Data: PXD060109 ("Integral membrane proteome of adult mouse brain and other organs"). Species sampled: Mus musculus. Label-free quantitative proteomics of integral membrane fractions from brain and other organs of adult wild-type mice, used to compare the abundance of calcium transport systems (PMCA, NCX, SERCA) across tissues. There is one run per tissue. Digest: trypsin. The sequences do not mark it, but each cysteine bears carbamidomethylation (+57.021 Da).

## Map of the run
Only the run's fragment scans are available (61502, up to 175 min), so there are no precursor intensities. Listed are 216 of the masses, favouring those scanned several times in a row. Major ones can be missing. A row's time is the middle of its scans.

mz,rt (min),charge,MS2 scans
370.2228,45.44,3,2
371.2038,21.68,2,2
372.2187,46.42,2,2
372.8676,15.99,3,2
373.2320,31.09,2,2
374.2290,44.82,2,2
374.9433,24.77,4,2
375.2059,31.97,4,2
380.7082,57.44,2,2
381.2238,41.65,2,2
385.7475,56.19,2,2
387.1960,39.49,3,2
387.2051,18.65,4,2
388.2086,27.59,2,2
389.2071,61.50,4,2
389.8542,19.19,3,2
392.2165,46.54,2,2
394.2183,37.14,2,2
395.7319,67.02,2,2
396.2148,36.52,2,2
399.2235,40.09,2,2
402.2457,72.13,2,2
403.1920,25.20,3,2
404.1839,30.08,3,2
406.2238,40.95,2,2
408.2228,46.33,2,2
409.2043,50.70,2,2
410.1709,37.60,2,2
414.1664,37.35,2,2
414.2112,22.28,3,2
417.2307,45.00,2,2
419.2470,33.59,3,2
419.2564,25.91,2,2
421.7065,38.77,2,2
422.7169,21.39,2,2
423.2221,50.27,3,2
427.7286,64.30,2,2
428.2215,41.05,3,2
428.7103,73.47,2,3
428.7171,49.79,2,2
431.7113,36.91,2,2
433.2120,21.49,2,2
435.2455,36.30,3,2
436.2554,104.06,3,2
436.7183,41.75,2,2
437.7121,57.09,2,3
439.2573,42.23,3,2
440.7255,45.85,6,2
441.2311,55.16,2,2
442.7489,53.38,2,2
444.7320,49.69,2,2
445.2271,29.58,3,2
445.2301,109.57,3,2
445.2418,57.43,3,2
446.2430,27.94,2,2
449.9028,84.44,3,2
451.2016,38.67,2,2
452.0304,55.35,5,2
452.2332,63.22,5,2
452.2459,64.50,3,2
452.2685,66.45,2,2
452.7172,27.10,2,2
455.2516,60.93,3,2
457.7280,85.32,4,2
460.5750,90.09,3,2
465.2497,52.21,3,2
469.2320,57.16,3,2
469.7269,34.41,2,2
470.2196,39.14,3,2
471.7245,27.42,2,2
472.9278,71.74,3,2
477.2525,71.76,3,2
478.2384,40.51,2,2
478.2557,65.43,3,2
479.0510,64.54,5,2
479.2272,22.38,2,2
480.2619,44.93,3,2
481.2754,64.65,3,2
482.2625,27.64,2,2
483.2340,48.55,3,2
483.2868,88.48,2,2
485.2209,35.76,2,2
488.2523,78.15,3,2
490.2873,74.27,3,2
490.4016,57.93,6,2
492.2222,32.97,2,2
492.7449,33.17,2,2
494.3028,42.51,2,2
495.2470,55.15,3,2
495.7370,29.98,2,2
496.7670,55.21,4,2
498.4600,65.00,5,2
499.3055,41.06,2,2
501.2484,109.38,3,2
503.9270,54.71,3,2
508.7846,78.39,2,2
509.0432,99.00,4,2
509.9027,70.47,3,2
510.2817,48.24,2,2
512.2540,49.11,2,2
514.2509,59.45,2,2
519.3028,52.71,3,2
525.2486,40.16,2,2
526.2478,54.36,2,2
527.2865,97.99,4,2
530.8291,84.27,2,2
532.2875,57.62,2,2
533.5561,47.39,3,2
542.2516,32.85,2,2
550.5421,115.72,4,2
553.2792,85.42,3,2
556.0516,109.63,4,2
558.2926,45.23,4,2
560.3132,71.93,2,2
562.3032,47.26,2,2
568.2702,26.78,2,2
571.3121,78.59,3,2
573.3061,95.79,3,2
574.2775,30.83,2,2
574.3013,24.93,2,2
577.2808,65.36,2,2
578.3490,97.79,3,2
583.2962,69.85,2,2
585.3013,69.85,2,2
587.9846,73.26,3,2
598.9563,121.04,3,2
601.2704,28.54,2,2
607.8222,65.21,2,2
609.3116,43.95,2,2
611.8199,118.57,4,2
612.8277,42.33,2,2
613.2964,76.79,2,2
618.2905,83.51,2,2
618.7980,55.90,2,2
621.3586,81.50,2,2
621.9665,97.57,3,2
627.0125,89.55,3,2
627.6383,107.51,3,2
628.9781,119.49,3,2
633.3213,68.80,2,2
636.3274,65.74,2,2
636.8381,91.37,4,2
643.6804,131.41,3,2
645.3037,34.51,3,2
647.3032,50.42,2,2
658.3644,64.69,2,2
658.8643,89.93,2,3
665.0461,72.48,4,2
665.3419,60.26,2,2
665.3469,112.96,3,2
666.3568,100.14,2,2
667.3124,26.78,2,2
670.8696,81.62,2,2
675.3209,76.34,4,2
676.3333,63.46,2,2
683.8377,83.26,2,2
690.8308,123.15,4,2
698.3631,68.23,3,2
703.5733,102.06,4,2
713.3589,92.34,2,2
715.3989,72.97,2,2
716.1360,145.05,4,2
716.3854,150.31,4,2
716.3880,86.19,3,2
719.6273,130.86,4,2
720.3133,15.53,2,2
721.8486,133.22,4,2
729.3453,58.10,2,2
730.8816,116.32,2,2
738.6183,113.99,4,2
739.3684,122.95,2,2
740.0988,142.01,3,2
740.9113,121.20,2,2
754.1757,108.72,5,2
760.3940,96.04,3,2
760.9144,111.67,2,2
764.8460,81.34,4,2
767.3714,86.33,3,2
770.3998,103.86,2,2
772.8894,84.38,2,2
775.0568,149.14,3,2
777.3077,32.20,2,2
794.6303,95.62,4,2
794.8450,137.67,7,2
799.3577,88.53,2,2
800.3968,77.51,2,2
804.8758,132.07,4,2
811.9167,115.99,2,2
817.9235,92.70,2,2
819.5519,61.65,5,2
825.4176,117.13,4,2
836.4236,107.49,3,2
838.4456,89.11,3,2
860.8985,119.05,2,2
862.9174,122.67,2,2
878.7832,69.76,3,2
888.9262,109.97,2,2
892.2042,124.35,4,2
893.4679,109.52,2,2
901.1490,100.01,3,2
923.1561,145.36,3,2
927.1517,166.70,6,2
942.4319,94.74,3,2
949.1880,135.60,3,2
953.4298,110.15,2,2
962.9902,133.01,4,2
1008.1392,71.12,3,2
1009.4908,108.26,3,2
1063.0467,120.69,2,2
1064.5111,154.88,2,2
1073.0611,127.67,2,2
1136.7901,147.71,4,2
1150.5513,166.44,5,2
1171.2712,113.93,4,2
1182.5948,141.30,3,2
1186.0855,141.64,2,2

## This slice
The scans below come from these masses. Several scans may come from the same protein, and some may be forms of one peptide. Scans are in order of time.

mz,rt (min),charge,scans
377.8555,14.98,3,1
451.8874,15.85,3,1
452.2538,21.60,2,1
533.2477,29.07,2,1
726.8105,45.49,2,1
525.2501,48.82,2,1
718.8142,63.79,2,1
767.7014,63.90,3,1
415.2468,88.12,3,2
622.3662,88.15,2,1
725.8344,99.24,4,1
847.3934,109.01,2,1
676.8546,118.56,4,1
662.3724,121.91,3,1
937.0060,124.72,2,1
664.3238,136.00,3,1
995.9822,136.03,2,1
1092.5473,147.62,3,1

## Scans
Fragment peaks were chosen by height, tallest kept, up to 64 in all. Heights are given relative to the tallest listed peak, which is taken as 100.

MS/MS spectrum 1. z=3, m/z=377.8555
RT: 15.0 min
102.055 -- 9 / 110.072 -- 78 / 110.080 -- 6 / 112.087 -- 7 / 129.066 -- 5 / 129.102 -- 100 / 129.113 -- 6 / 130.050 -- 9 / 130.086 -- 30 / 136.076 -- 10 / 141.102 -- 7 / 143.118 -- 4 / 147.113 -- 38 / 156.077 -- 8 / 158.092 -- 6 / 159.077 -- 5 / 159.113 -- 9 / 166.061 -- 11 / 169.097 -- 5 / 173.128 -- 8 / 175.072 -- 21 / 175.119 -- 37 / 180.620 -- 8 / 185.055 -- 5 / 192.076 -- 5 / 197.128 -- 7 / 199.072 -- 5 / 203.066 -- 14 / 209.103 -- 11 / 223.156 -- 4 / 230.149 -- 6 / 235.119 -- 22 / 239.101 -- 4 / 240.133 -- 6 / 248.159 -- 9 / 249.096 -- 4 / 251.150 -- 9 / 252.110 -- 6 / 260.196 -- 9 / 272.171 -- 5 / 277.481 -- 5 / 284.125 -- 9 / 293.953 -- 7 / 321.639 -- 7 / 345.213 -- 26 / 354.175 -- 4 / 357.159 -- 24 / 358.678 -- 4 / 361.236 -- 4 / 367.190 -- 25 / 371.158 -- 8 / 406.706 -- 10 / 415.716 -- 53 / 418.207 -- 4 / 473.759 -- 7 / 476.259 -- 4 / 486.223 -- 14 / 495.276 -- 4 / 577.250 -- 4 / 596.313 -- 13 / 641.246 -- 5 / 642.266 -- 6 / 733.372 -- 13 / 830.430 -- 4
Possible identities:
* DSVPHNHPTK (prob. 0.99)
Source protein: Fibroblast growth factor receptor substrate 3 (Frs3, Q91WJ0)
Peak identities: y1-H2O 129.102, Imm-H 110.072, y7++ 415.716, y1 147.113, y1-NH3 130.086, y3 345.213, y6++ 367.190, PH internal 235.119, a2 175.072, PHNH internal 486.223, b2 203.066, y5 596.313, y6 733.372, y2 248.159, b3-H2O 284.125, VP internal 197.128, HN internal 252.110, y2-H2O 230.149, y7+++ 277.481, b2-H2O 185.055, y7 830.430, y6-NH3++ 358.678

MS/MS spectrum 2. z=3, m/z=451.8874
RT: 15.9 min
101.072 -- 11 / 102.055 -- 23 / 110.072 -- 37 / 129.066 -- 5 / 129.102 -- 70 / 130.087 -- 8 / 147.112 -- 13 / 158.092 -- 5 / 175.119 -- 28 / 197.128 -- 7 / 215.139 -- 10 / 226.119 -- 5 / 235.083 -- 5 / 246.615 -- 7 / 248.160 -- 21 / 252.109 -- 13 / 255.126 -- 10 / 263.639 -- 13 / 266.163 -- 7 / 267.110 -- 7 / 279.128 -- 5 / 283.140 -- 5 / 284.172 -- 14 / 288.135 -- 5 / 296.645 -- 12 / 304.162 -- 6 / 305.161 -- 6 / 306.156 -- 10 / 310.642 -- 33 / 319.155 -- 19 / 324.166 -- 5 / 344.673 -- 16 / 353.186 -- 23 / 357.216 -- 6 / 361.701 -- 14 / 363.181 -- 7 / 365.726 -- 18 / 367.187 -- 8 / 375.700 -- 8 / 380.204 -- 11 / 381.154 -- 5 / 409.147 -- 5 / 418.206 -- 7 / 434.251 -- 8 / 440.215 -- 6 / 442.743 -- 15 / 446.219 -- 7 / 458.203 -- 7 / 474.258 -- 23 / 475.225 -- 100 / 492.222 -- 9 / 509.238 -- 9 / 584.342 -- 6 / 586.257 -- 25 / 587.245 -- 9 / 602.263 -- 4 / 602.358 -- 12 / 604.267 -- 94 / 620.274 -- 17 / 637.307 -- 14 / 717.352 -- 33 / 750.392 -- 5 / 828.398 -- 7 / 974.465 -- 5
Possible identities:
* KNHEQLEGNER (prob. 0.99)
Source protein: Glutamate receptor 3 (Gria3, Q9Z2W9)
Peak identities: y4 475.225, y5 604.267, Imm-H 110.072, b5-NH3++ 310.642, y6 717.352, y1 175.119, y5-H2O 586.257, Imm-E 102.055, b5++ 319.155, b5-NH3 620.274, b5 637.307, NH internal 252.109, b3 380.204, Imm-Q 101.072, b4++ 255.126, y5-NH3 587.245, b4 509.238, b4-NH3 492.222, b6++ 375.700, b6-NH3++ 367.187, y4-NH3 458.203, prec-NH3+++ 446.219, y7-NH3 828.398, HE internal 267.110, b4-NH3++ 246.615, y3 418.206, b3-NH3 363.181, y2 304.162, b7++ 440.215, y8 974.465, b2-NH3 226.119, NHE internal 381.154, y1-NH3 158.092, b6 750.392

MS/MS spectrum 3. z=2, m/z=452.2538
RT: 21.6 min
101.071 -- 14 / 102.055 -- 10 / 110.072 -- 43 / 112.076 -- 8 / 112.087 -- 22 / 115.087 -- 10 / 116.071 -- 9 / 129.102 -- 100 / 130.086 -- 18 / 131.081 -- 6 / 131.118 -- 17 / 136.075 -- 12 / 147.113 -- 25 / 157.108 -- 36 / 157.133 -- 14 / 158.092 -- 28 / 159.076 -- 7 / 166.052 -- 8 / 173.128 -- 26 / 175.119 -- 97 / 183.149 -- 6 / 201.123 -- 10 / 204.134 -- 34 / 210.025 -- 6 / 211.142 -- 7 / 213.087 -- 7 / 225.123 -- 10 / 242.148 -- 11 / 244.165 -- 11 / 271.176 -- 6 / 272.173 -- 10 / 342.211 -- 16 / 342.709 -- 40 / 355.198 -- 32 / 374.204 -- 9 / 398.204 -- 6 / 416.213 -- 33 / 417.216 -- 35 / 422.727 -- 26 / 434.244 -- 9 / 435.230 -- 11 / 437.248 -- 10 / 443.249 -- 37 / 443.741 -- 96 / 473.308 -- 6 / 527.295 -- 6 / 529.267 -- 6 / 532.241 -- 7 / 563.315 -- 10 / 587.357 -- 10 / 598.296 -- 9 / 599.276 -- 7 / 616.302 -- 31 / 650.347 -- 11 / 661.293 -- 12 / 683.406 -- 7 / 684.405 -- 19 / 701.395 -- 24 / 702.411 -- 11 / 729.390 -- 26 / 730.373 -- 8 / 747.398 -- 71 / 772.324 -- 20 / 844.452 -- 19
Possible identities:
* RPSTSSLR (prob. 0.99)
Source protein: Fibroblast growth factor receptor substrate 3 (Frs3, Q91WJ0)
Peak identities: y1 175.119, prec-NH3++ 443.741, y7 747.398, prec-H2O++ 443.249, y1-H2O 157.108, b6 616.302, y1-NH3 158.092, b7 729.390, a7 701.395, Imm-R-NH3 112.087, y6 650.347, y5 563.315, b6-H2O 598.296, y7++ 374.204, y7-NH3 730.373, b6-NH3 599.276, y2-NH3 271.176, b5 529.267

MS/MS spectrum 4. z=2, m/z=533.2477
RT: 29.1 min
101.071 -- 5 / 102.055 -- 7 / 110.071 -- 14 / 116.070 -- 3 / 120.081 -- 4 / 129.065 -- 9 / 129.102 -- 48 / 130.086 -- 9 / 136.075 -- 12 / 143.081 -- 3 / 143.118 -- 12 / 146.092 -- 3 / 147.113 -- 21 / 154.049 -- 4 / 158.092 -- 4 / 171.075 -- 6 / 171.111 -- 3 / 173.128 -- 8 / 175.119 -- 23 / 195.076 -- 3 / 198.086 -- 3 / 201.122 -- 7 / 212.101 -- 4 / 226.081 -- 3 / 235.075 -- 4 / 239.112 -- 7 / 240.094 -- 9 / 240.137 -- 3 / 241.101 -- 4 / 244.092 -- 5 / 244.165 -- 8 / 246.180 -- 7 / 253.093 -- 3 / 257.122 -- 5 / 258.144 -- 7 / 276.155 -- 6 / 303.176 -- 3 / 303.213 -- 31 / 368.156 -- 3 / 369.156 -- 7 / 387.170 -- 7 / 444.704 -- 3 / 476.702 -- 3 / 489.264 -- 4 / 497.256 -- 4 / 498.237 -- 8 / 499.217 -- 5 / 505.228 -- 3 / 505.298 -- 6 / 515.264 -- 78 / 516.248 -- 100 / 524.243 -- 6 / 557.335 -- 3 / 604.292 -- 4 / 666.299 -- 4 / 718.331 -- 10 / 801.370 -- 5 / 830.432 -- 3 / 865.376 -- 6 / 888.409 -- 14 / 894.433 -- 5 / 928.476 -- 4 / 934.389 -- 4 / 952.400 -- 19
Possible identities:
* ISM[Oxidation]NDNEKV (prob. 0.90)
Source protein: Neuropeptide Y receptor type 1 (Npy1r, Q04573)
Peak identities: y8 952.400, y6 718.331, a2 173.128, b2 201.122, y2 246.180, Imm-E 102.055, y7 865.376, prec-H2O++ 524.243, y7-CH4SO 801.370, y4 489.264, y5 604.292, y8-H2O 934.389, y8-CH4SO++ 444.704, y8++ 476.702

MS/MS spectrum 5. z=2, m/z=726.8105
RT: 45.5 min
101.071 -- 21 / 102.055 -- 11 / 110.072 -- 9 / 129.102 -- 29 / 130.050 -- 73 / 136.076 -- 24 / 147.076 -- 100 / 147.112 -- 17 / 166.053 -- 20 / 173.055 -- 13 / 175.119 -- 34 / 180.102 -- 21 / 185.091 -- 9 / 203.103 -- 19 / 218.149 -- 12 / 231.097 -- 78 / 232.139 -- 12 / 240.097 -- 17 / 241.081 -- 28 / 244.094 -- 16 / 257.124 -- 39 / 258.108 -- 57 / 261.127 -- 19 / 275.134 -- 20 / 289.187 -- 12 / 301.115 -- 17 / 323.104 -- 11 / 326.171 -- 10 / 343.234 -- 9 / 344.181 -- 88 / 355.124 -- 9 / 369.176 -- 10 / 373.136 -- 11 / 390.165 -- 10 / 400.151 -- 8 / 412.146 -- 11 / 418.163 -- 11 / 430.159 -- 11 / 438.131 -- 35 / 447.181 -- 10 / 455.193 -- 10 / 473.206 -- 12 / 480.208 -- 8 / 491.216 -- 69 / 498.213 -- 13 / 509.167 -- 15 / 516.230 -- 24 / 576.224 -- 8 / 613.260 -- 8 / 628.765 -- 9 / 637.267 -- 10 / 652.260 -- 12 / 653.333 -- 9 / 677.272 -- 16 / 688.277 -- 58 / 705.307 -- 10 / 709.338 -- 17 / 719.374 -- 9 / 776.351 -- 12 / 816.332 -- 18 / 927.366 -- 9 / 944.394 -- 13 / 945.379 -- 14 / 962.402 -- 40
Possible identities:
* TELM[Oxidation]PSTTEGDQQ (prob. 0.99)
Source protein: CKLF-like MARVEL transmembrane domain-containing protein 5 (Cmtm5, Q9D6G9)
Peak identities: y1 147.076, b3 344.181, b2 231.097, y1-NH3 130.050, b4 491.216, y2-NH3 258.108, y9 962.402, y2-H2O 257.124, PSTTE internal 516.230, Imm-Q 101.071, y2 275.134, a2 203.103, LM[Oxidation] internal 261.127, GDQ internal 301.115, y6 677.272, DQ internal 244.094, y9-NH3 945.379, y9-H2O 944.394, GD internal 173.055, b4-H2O 473.206, b7 776.351, Imm-E 102.055, y3-NH3 373.136, y4-NH3 430.159, y3 390.165, b3-H2O 326.171, y4 447.181, PS internal 185.091, y5 576.224

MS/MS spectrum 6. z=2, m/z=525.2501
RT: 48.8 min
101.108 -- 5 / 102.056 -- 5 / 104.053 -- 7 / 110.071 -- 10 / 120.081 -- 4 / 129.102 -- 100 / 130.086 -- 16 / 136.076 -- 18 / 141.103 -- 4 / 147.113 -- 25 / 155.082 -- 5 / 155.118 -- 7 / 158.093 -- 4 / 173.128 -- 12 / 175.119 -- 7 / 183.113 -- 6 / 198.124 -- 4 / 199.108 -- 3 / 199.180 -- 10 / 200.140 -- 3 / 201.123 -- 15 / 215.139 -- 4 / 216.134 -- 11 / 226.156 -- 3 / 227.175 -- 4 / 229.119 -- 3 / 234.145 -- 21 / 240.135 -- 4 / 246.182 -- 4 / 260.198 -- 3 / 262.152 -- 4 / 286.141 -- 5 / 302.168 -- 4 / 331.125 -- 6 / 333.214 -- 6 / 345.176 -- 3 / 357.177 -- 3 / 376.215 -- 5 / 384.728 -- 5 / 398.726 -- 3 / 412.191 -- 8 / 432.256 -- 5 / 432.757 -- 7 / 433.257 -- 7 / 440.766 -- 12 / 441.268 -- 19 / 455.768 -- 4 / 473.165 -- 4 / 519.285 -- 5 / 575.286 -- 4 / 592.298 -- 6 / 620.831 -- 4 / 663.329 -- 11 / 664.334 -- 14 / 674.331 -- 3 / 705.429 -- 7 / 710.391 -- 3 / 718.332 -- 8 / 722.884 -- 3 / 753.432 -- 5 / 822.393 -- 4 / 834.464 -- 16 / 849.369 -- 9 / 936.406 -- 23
Relative to scan 4, this peptide measures about 16.00 Da lighter. The peaks in common include that scan's b2, y2 and y6. Shifted by that mass: scan 4's y7 to 849.369, y8 to 936.406.
Possible identities:
* ISMNDNEKV (prob. 0.85)
* ISGSECATPK (prob. 0.05)
More than one peptide fits the precursor and some of the fragments.
Source protein: Neuropeptide Y receptor type 1 (Npy1r, Q04573)
Peak identities under the best match: y8 936.406, b2 201.123, a2 173.128, y7 849.369, y6 718.332, Imm-M 104.053, b2-H2O 183.113, Imm-K 101.108, Imm-E 102.056, y2 246.182

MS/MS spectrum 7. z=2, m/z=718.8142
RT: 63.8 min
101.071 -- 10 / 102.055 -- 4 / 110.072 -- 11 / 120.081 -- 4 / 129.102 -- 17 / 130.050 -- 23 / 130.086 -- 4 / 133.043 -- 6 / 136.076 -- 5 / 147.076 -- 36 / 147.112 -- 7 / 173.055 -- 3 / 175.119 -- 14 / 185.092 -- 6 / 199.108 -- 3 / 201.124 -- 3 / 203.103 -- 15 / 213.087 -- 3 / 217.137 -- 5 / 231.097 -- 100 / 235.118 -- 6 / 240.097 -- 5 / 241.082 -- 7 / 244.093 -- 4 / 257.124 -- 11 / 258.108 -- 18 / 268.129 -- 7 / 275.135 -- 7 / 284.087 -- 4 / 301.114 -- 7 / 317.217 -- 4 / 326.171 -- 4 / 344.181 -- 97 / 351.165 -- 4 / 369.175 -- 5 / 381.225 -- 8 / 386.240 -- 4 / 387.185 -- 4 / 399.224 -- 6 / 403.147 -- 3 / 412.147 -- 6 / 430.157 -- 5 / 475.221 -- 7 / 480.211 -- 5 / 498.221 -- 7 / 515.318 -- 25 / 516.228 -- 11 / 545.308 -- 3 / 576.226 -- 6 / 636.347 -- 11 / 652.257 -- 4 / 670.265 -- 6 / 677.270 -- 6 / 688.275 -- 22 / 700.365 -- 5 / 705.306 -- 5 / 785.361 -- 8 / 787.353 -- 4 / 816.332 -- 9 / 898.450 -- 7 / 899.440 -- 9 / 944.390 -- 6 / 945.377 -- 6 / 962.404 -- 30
Compared with scan 5, the neutral mass is about 15.99 Da lighter. Shared peaks include scan 5's b2, b3, y1, y2, y5, y6 and y9. Moved by the same mass: scan 5's b4 to 475.221.
Possible identities:
* TELMPSTTEGDQQ (prob. 0.99)
Source protein: CKLF-like MARVEL transmembrane domain-containing protein 5 (Cmtm5, Q9D6G9)
Peak identities: b2 231.097, b3 344.181, y1 147.076, y9 962.404, y1-NH3 130.050, y2-NH3 258.108, a2 203.103, y2-H2O 257.124, PSTTE internal 516.228, Imm-Q 101.071, b4 475.221, GDQ internal 301.114, y2 275.135, y9-NH3 945.377, y6 677.270, PS internal 185.092, y9-H2O 944.390, y5 576.226, y4-NH3 430.157, PSTT internal 387.185, DQ internal 244.093, Imm-E 102.055, b3-H2O 326.171, TEGD internal 403.147, GD internal 173.055, b2-H2O 213.087

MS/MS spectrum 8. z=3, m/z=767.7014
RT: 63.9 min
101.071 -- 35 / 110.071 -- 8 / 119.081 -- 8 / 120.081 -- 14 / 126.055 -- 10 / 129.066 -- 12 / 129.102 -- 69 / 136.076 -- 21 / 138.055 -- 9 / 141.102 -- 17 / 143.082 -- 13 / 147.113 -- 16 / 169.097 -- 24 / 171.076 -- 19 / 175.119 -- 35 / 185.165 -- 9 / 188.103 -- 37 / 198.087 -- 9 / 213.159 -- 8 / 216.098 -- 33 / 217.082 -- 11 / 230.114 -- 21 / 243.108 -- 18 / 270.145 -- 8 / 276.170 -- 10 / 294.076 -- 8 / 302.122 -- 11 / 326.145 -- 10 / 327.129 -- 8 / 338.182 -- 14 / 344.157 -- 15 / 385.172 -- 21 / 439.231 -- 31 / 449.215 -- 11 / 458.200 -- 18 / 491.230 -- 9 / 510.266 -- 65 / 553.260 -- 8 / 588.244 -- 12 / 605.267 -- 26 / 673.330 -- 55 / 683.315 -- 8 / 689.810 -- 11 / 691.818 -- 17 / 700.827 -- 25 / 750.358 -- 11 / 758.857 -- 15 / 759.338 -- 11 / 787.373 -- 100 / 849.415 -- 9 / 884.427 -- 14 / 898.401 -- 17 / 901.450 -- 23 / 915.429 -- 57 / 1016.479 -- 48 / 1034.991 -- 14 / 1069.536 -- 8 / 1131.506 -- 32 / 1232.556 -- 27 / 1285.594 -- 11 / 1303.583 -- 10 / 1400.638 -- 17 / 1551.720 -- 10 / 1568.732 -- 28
Possible identities:
* NTQNFKPAPATN[Deamidated]TQNYATYR (prob. 0.99)
Source protein: Glutamate receptor 3 (Gria3, Q9Z2W9)
Peak identities: y6 787.373, y4 510.266, y7 915.429, y5 673.330, y8 1016.479, a2 188.103, y1 175.119, Imm-Q 101.071, b2 216.098, y9 1131.506, y3 439.231, y14 1568.732, y10 1232.556, b5 605.267, y12++ 700.827, PA internal 169.097, b8 901.450, TQ internal 230.114, PATN[Deamidated] internal 385.172, Imm-Y 136.076, QN internal 243.108, b4 458.200, y12-H2O++ 691.818, y12 1400.638, PA-CO internal 141.102, y7-NH3 898.401, b3 344.157, Imm-F 120.081, b8-NH3 884.427, y18-NH3++ 1034.991, y2 338.182, b5-NH3 588.244, y7-H2O++ 449.215, TN[Deamidated] internal 217.082, y11 1303.583, y14-NH3 1551.720, b3-H2O 326.145, FK internal 276.170, b2-H2O 198.087, PAPATN[Deamidated] internal 553.260, b3-NH3 327.129, b10 1069.536, PAT internal 270.145

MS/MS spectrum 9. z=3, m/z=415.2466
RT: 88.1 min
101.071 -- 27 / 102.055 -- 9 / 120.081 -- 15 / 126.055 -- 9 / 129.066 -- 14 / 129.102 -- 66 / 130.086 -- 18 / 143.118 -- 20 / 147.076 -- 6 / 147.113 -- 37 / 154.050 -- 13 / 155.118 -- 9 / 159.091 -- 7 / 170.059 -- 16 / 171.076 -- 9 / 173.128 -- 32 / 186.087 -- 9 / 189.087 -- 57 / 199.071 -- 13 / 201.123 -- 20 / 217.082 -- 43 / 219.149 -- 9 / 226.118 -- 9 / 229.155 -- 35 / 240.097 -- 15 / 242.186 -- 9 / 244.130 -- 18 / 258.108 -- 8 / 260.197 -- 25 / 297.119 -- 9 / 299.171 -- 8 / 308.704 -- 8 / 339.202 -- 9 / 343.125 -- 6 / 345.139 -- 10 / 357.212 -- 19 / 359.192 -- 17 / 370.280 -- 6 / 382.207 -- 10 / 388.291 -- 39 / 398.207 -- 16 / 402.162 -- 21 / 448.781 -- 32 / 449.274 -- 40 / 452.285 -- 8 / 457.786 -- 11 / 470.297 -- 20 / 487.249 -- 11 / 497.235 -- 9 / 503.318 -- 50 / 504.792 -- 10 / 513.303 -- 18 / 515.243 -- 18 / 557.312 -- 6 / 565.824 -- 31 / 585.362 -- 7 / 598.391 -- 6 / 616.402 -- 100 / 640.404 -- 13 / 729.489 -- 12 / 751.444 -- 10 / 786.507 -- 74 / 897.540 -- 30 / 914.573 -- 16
Possible identities:
* LSEQGILDKLK (prob. 0.99)
Source protein: Glutamate receptor 3 (Gria3, Q9Z2W9)
Peak identities: y5 616.402, y7 786.507, y1-H2O 129.102, SE-CO internal 189.087, y4 503.318, SE internal 217.082, y8-NH3++ 449.274, y3 388.291, y1 147.113, a2 173.128, y8-H2O++ 448.781, y10++ 565.824, y8-NH3 897.540, Imm-Q 101.071, y2 260.197, SEQG internal 402.162, b2 201.123, ILDK internal 470.297, LDK internal 357.212, b5 515.243, y1-NH3 130.086, y9-H2O++ 513.303, DK internal 244.130, y8 914.573, EQ-H2O internal 240.097, SE-H2O internal 199.071, y6 729.489, a5 487.249, y8++ 457.786, SEQ internal 345.139, QG internal 186.087, b5-H2O 497.235, Imm-E 102.055, y2-H2O 242.186, EQ internal 258.108, QGI internal 299.171, y5++ 308.704, y3-H2O 370.280, y10-NH3++ 557.312, y5-H2O 598.391

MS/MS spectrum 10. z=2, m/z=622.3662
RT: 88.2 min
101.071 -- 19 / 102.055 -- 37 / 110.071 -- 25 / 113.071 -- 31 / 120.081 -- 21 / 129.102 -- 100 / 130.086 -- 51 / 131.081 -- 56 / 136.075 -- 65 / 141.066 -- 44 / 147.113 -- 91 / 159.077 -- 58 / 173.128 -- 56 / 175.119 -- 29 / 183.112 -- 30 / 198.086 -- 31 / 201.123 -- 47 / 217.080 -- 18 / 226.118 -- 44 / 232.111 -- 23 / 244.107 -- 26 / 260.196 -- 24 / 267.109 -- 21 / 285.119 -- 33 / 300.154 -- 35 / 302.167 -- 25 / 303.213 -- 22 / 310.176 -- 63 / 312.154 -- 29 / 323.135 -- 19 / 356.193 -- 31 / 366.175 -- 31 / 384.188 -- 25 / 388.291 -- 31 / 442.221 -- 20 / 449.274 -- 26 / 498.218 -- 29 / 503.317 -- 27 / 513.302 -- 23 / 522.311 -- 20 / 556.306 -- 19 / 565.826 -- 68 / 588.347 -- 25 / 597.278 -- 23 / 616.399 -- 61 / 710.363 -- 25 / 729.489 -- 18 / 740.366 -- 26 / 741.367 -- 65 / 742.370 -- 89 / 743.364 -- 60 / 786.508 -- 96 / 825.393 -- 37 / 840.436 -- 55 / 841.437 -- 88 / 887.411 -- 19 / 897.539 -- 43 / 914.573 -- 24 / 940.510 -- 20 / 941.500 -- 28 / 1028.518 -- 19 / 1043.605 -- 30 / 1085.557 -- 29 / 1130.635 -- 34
The same neutral mass as scan 9, at another charge and at about the same time. Recurring here: scan 9's y2, y3, y4, y5, y6, y7, y8 and y10++.
Possible identities:
* LSEQGILDKLK (prob. 0.99)
Source protein: Glutamate receptor 3 (Gria3, Q9Z2W9)
Peak identities: y1-H2O 129.102, y7 786.508, y1 147.113, y10++ 565.826, y5 616.399, a2 173.128, y1-NH3 130.086, b2 201.123, y8-NH3 897.539, Imm-E 102.055, y10 1130.635, y3 388.291, b2-H2O 183.112, y9 1043.605, b3-H2O 312.154, b5-NH3 498.218, y4 503.317, y8-NH3++ 449.274, a3 302.167, y8 914.573, y2 260.196, y9-H2O++ 513.302, y9++ 522.311, Imm-Q 101.071, y6 729.489

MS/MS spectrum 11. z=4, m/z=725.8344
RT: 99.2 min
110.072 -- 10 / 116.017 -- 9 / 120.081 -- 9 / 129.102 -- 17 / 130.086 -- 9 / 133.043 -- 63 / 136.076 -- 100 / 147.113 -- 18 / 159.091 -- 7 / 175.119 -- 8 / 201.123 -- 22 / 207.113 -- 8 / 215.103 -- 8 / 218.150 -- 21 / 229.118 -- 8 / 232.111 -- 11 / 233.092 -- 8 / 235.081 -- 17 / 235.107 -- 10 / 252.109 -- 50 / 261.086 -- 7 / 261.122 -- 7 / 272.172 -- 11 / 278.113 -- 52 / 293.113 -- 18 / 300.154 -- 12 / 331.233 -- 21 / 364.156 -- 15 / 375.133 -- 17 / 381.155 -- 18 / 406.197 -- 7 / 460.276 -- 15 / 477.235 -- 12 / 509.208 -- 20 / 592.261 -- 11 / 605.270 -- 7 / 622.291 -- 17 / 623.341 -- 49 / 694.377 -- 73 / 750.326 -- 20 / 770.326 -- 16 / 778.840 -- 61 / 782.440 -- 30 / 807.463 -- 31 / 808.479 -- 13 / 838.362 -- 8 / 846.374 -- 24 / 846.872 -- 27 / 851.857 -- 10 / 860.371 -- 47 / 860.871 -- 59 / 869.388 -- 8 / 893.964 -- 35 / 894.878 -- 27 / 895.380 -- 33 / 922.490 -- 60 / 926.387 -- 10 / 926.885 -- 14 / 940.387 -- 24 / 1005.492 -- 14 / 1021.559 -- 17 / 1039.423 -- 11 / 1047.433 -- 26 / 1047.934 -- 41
Possible identities:
* NHEQLEGNERYEGYCVDLAYEIAK (prob. 0.99)
Source protein: Glutamate receptor 3 (Gria3, Q9Z2W9)
Peak identities: Imm-Y 136.076, y6 694.377, Imm-C(cam) 133.043, b13++ 778.840, y8 922.490, b14++ isotope 860.871, b2 252.109, y5 623.341, b14++ 860.371, b17++ isotope 1047.934, y7 807.463, b17++ 1047.433, b15++ 940.387, y2-NH3 201.123, y2 218.150, y3 331.233, b12++ 750.326, b4 509.208, b3 381.155, y1 147.113, YE internal 293.113, b5 622.291, y9 1021.559, b2-NH3 235.081, y1-H2O 129.102, CVD internal 375.133, b13-NH3++ 770.326, y4 460.276, LAYE internal 477.235, LEG internal 300.154, AY internal 235.107, Imm-H 110.072, b14-NH3++ 851.857, y1-NH3 130.086, DL internal 229.118, VD internal 215.103, AY-CO internal 207.113, b5-NH3 605.270, YEI internal 406.197

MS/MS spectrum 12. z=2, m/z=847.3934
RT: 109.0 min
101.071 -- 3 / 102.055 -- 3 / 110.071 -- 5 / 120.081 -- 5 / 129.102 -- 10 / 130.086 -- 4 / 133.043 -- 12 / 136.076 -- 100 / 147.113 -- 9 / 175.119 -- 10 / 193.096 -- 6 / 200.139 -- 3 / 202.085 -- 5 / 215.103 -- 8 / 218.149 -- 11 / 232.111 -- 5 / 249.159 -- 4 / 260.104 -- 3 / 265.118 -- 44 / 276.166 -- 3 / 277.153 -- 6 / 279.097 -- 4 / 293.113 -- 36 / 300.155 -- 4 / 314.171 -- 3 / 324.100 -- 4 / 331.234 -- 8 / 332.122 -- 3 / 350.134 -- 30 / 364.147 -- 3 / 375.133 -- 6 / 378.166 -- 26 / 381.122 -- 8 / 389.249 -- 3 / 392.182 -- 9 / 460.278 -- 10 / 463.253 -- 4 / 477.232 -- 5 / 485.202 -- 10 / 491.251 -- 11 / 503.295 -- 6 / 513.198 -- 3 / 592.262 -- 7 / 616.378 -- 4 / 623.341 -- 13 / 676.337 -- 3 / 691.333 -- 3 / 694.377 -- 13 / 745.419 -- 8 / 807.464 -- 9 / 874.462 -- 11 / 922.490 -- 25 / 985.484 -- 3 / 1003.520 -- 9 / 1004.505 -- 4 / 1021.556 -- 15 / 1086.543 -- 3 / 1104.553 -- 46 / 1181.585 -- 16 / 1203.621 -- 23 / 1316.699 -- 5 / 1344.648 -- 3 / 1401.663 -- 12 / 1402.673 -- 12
Relative to scan 11, the neutral mass is about 1206.54 Da lighter. The peaks in common include scan 11's y2, y3, y4, y5, y6, y7, y8 and y9.
Possible identities:
* YEGYCVDLAYEIAK (prob. 0.99)
Source protein: Glutamate receptor 3 (Gria3, Q9Z2W9)
Peak identities: Imm-Y 136.076, a2 265.118, b2 293.113, b3 350.134, y8 922.490, y10 1181.585, y9 1021.556, y5 623.341, y6 694.377, y12 isotope 1402.673, y12 1401.663, Imm-C(cam) 133.043, y2 218.149, a4 485.202, y1-H2O 129.102, y4 460.278, y7 807.464, y1 147.113, GYC internal 381.122, y3 331.234, CVD internal 375.133, LAYE internal 477.232, CV-CO internal 232.111, YC internal 324.100, DLA internal 300.155, y1-NH3 130.086, Imm-E 102.055, b3-H2O 332.122, b4 513.198, y11 1344.648, y2-H2O 200.139, AYE internal 364.147, EIA internal 314.171, CV internal 260.104
Further peaks fit a co-eluting peptide: VDYLVTEEEINLTR (2+, m/z 847.44): y1 175.119, b2 215.103, y2 276.166, b3 378.166, y3 389.249, b4 491.251, y4 503.295, y5 616.378, y6 745.419, y7 874.462, y9 1104.553, y10 1203.621, y11 1316.699

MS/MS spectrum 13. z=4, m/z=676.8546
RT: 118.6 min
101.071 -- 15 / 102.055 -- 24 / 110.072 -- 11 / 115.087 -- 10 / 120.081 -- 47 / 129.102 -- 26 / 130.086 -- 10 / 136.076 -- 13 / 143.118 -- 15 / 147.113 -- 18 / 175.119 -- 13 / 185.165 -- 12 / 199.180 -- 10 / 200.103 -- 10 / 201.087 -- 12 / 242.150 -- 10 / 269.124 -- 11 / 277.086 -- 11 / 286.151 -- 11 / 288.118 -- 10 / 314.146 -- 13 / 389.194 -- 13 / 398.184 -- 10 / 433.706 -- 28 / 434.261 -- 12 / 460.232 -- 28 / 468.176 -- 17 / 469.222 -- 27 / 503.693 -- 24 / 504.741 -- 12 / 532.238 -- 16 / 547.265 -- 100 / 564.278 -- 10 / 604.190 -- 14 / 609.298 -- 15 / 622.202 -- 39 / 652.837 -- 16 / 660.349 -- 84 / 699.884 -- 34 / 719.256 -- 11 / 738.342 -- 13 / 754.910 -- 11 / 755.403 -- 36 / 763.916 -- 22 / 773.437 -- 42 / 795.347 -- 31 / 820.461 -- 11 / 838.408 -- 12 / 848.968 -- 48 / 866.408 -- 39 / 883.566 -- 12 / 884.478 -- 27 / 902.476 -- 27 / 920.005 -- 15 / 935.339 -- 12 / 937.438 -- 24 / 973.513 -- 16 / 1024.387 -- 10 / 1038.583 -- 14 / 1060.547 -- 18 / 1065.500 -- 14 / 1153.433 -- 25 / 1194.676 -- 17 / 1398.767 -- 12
Possible identities:
* ERPPEEGAAAGLQGFGVDKTFLSSLK (prob. 0.99)
Source protein: CKLF-like MARVEL transmembrane domain-containing protein 5 (Cmtm5, Q9D6G9)
Peak identities: y16++ 848.968, Imm-F 120.081, b8 866.408, y14-NH3++ 755.403, y13++ 699.884, b8++ 433.706, y17++ 884.478, b9++ 469.222, y1-H2O 129.102, b9 937.438, a1 102.055, y14++ 763.916, y1 147.113, y11 1194.676, Imm-Q 101.071, b5 609.298, y18++ 920.005, y9 1038.583, b11 1065.500, b6 738.342, a8 838.408, b10++ 504.741, y4 434.261, y13 1398.767, y14-H2O++ 754.910, y15++ 820.461, b2 286.151, b2-NH3 269.124, LQ internal 242.150, GAA internal 200.103, b7++ 398.184, y1-NH3 130.086

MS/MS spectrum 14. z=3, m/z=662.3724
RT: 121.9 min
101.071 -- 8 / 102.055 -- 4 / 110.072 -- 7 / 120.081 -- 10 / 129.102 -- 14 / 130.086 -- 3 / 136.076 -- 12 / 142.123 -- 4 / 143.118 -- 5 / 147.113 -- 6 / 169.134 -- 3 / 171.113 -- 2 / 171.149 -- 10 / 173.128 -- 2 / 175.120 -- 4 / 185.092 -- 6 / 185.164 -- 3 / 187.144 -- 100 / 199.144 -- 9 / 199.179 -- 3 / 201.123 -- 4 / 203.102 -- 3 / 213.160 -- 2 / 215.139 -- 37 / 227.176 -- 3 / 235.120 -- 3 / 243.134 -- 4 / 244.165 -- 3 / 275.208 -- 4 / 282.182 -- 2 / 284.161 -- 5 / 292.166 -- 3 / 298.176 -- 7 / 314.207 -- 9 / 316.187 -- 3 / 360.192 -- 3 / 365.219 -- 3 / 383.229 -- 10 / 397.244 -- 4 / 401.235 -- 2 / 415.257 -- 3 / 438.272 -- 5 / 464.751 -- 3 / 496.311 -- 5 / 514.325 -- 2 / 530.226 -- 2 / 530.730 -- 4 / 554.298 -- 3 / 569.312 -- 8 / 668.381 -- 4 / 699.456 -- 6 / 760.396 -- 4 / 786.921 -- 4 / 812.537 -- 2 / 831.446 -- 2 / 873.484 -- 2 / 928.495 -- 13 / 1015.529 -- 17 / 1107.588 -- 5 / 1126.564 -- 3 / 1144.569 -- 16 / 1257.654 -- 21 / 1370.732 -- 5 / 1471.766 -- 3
Possible identities:
* TIVVTTILESPYVMYKK (prob. 0.99)
Source protein: Glutamate receptor 3 (Gria3, Q9Z2W9)
Peak identities: a2 187.144, b2 215.139, y10 1257.654, y8 1015.529, y9 1144.569, y1-H2O 129.102, y7 928.495, Imm-Y 136.076, VV-CO internal 171.149, VV internal 199.144, b3 314.207, y4 569.312, TTI-H2O internal 298.176, y1 147.113, SP internal 185.092, b5-H2O 496.311, y3 438.272, y11 1370.732, y5 668.381, Imm-E 102.055, VT internal 201.123, LE internal 243.134, y2 275.208, y13++ 786.921, IL-CO internal 199.179, VTTI internal 415.257, TTI internal 316.187, y1-NH3 130.086, IV-CO internal 185.164, y7++ 464.751, y9-H2O 1126.564, IL internal 227.176, YK internal 292.166, PYV internal 360.192, TT internal 203.102, IV internal 213.160, b5 514.325, VT-CO internal 173.128, y6 831.446

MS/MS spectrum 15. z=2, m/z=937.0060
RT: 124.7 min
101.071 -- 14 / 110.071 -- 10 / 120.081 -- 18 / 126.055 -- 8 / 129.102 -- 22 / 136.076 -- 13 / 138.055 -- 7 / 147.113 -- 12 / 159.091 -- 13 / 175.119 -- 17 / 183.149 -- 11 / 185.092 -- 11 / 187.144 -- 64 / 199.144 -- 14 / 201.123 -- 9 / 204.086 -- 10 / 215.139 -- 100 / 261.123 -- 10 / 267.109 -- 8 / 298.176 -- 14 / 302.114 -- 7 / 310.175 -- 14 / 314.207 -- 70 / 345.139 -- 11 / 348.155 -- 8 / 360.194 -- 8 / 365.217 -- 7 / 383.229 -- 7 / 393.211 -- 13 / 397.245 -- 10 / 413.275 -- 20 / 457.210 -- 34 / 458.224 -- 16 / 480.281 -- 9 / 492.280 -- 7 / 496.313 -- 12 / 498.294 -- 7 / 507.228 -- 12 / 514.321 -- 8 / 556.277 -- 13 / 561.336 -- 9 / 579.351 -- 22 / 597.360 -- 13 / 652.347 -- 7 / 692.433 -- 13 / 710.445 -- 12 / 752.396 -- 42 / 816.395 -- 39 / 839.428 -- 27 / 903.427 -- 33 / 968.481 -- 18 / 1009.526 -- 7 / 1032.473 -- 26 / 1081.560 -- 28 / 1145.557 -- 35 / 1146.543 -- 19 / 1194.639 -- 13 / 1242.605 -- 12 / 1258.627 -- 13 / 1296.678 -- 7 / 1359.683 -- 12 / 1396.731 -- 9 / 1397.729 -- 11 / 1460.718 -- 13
Against scan 14, the neutral mass is about 112.10 Da lighter. Recurring here: scan 14's b2, b3, b5 and y1. Moved by the same mass: that scan's y4 to 457.210 (y3 here), y5 to 556.277 (y4 here), y7 to 816.395 (y6 here), y8 to 903.427 (y7 here), y9 to 1032.473 (y8 here).
Possible identities:
* TIVVTTILESPYVM[Oxidation]YK (prob. 0.99)
Source protein: Glutamate receptor 3 (Gria3, Q9Z2W9)
Peak identities: b2 215.139, b3 314.207, a2 187.144, y6-CH4SO 752.396, y6 816.395, y9 1145.557, y3 457.210, y7 903.427, y9-CH4SO 1081.560, y7-CH4SO 839.428, y8 1032.473, y1-H2O 129.102, b4 413.275, VV internal 199.144, y2 310.175, b6-H2O 597.360, y10 1258.627, y12 1460.718, Imm-Y 136.076, y4 556.277, y3-CH4SO 393.211, y10-CH4SO 1194.639, y11 1359.683, y1 147.113, b7-H2O 710.445, PYVM[Oxidation] internal 507.228, b5-H2O 496.313, y12-CH4SO isotope 1397.729, SP internal 185.092, PY internal 261.123, VT internal 201.123, y12-CH4SO 1396.731, b5 514.321, SPY internal 348.155, PYV internal 360.194, y4-CH4SO 492.280

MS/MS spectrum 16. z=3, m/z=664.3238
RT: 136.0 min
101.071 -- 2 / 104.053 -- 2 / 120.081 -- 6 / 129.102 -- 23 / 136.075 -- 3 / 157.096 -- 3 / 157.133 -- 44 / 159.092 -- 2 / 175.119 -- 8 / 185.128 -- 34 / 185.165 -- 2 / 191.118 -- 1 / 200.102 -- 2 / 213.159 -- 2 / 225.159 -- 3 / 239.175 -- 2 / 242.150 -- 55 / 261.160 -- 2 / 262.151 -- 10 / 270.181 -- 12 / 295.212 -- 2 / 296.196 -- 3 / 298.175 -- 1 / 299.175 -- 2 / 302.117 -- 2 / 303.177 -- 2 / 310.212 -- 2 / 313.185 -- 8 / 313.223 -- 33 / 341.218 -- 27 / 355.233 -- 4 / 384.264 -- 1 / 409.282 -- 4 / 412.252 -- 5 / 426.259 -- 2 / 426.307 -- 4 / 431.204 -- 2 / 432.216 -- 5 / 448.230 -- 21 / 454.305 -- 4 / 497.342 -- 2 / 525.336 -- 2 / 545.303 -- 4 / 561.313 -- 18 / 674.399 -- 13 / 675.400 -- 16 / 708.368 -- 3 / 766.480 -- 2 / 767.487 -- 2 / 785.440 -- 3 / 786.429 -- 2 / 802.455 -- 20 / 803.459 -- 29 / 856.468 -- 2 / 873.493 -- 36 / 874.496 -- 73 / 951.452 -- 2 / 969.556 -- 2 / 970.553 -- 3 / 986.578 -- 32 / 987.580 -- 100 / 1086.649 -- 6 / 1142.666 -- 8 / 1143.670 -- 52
Possible identities:
* FAFLLESTMNEYIEQR (prob. 0.90)
Source protein: Glutamate receptor 3 (Gria3, Q9Z2W9) (or a close relative)
Peak identities: y1 175.119, Imm-F 120.081, y3 432.216, y4 545.303, y5 708.368, Imm-Y 136.075, y2 303.177, y7 951.452, Imm-Q 101.071, Imm-M 104.053, a2 191.118
Further peaks fit a co-eluting peptide: ALGVLAQLIWSR (2+, m/z 663.90): b2 185.128, b3 242.150, y2 262.151, b4 341.218, y3 448.230, b5 454.305, b6 525.336, y4 561.313, y5 674.399, b8 766.480, y6 802.455, y7 873.493, y8 986.578, y10 1142.666

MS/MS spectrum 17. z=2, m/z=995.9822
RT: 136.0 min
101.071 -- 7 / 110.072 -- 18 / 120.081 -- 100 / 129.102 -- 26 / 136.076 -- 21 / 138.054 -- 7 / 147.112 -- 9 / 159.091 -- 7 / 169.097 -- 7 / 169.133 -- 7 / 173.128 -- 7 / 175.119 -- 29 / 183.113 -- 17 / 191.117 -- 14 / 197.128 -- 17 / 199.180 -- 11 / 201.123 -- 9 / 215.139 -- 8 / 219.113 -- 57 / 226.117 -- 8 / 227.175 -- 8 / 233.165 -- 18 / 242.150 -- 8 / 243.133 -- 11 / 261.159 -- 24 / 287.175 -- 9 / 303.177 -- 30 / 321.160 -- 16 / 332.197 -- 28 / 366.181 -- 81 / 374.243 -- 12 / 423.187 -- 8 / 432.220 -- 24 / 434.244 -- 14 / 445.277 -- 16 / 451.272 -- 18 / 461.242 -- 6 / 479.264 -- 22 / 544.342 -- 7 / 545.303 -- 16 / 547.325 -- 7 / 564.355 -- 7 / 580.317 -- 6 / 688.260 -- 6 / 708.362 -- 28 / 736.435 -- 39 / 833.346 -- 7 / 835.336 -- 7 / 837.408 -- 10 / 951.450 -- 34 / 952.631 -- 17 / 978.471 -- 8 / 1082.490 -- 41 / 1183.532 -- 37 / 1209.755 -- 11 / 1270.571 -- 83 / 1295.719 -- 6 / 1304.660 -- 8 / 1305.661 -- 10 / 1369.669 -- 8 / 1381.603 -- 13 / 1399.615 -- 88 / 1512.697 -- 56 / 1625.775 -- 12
Same neutral mass as scan 16, at another charge and at about the same time. Recurring here: that scan's y1, y2, y3, y4, y5 and y7.
Possible identities:
* FAFLLESTMNEYIEQR (prob. 0.99)
Source protein: Glutamate receptor 3 (Gria3, Q9Z2W9) (or a close relative)
Peak identities: Imm-F 120.081, y11 1399.615, y10 1270.571, b3 366.181, b2 219.113, y12 1512.697, y8 1082.490, y9 1183.532, y7 951.450, y2 303.177, y1 175.119, AFL internal 332.197, y5 708.362, y3 432.220, FL internal 261.159, b4 479.264, Imm-Y 136.076, a4 451.272, FL-CO internal 233.165, AFLL internal 445.277, y4 545.303, a2 191.117, y11-H2O 1381.603, y13 1625.775, FLL internal 374.243, LE internal 243.133, LL-CO internal 199.180, y6 837.408, LE-CO internal 215.139, LL internal 227.175, Imm-Q 101.071

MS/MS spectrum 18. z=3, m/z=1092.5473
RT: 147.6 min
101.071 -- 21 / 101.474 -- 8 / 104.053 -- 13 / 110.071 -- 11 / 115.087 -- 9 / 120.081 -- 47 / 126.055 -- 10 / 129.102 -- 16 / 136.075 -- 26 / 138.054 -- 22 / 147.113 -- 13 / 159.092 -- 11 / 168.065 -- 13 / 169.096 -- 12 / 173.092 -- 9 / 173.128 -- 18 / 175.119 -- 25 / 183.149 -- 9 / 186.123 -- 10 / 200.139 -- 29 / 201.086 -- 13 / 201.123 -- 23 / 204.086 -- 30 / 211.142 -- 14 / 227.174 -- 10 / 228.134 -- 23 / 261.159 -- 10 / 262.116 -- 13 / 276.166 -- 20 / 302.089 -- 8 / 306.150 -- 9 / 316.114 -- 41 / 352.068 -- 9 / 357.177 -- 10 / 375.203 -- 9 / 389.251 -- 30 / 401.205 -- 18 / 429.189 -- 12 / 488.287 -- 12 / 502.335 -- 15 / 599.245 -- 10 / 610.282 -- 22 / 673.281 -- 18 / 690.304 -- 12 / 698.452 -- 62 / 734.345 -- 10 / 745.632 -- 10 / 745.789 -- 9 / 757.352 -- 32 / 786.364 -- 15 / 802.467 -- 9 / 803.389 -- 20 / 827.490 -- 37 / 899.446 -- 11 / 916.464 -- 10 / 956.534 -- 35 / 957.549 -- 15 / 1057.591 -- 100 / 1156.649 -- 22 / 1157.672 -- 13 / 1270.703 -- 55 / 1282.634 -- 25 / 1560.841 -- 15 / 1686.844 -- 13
Possible identities:
* AEDIFNLLQDLMQCNSINVTEEPVIITR (prob. 0.99)
Source protein: Fibroblast growth factor receptor substrate 3 (Frs3, Q91WJ0)
Peak identities: y9 1057.591, y6 698.452, y11 1270.703, Imm-F 120.081, b3 316.114, y7 827.490, y8 956.534, y3 389.251, NL-CO internal 200.139, y1 175.119, NL internal 228.134, SI internal 201.123, y10 1156.649, Imm-Q 101.071, y2 276.166, b7 803.389, b6-NH3 673.281, SI-CO internal 173.128, y4 502.335, b7-NH3 786.364, Imm-M 104.053, FN internal 262.116, b2 201.086, b6 690.304, b4 429.189, IFNL internal 488.287, b8-NH3 899.446, b8 916.464, LQD internal 357.177, IF internal 261.159, LL internal 227.174, y3-H2O++ 186.123, IFN internal 375.203, a2 173.092

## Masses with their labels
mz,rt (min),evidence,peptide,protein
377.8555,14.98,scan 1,DSVPHNHPTK,Frs3
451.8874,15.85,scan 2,KNHEQLEGNER,Gria3
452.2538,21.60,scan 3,RPSTSSLR,Frs3
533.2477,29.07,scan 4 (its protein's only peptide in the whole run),ISM[Oxidation]NDNEKV,Npy1r (rests on one peptide)
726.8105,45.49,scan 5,TELM[Oxidation]PSTTEGDQQ,Cmtm5
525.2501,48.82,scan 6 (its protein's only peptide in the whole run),ISMNDNEKV,Npy1r (rests on one peptide)
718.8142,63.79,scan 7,TELMPSTTEGDQQ,Cmtm5
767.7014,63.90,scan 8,NTQNFKPAPATN[Deamidated]TQNYATYR,Gria3
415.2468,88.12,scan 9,LSEQGILDKLK,Gria3
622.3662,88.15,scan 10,LSEQGILDKLK,Gria3
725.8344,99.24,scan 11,NHEQLEGNERYEGYCVDLAYEIAK,Gria3
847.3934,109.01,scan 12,YEGYCVDLAYEIAK,Gria3
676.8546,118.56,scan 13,ERPPEEGAAAGLQGFGVDKTFLSSLK,Cmtm5
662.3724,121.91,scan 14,TIVVTTILESPYVMYKK,Gria3
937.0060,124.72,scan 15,TIVVTTILESPYVM[Oxidation]YK,Gria3
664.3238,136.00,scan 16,FAFLLESTMNEYIEQR,Gria3 (or a close relative)
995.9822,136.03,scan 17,FAFLLESTMNEYIEQR,Gria3 (or a close relative)
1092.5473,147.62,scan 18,AEDIFNLLQDLMQCNSINVTEEPVIITR,Frs3

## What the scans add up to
- Scans 1, 3 and 18: 3 peptides of Fibroblast growth factor receptor substrate 3 (Frs3, Q91WJ0). These scans cover residues 11-20, 94-121 and 165-172 of its 492 residues.
- Scans 2, 8, 9, 10, 11, 12, 14, 15, 16 and 17: 8 peptides of Glutamate receptor 3 (Gria3, Q9Z2W9). These scans cover residues 418-458, 726-741, 779-789 and 856-875 of its 888 residues. 1 of the peptides could also come from a close relative.
- Scans 5, 7 and 13: 2 peptides of CKLF-like MARVEL transmembrane domain-containing protein 5 (Cmtm5, Q9D6G9). These scans cover residues 9-34 and 144-156 of its 156 residues.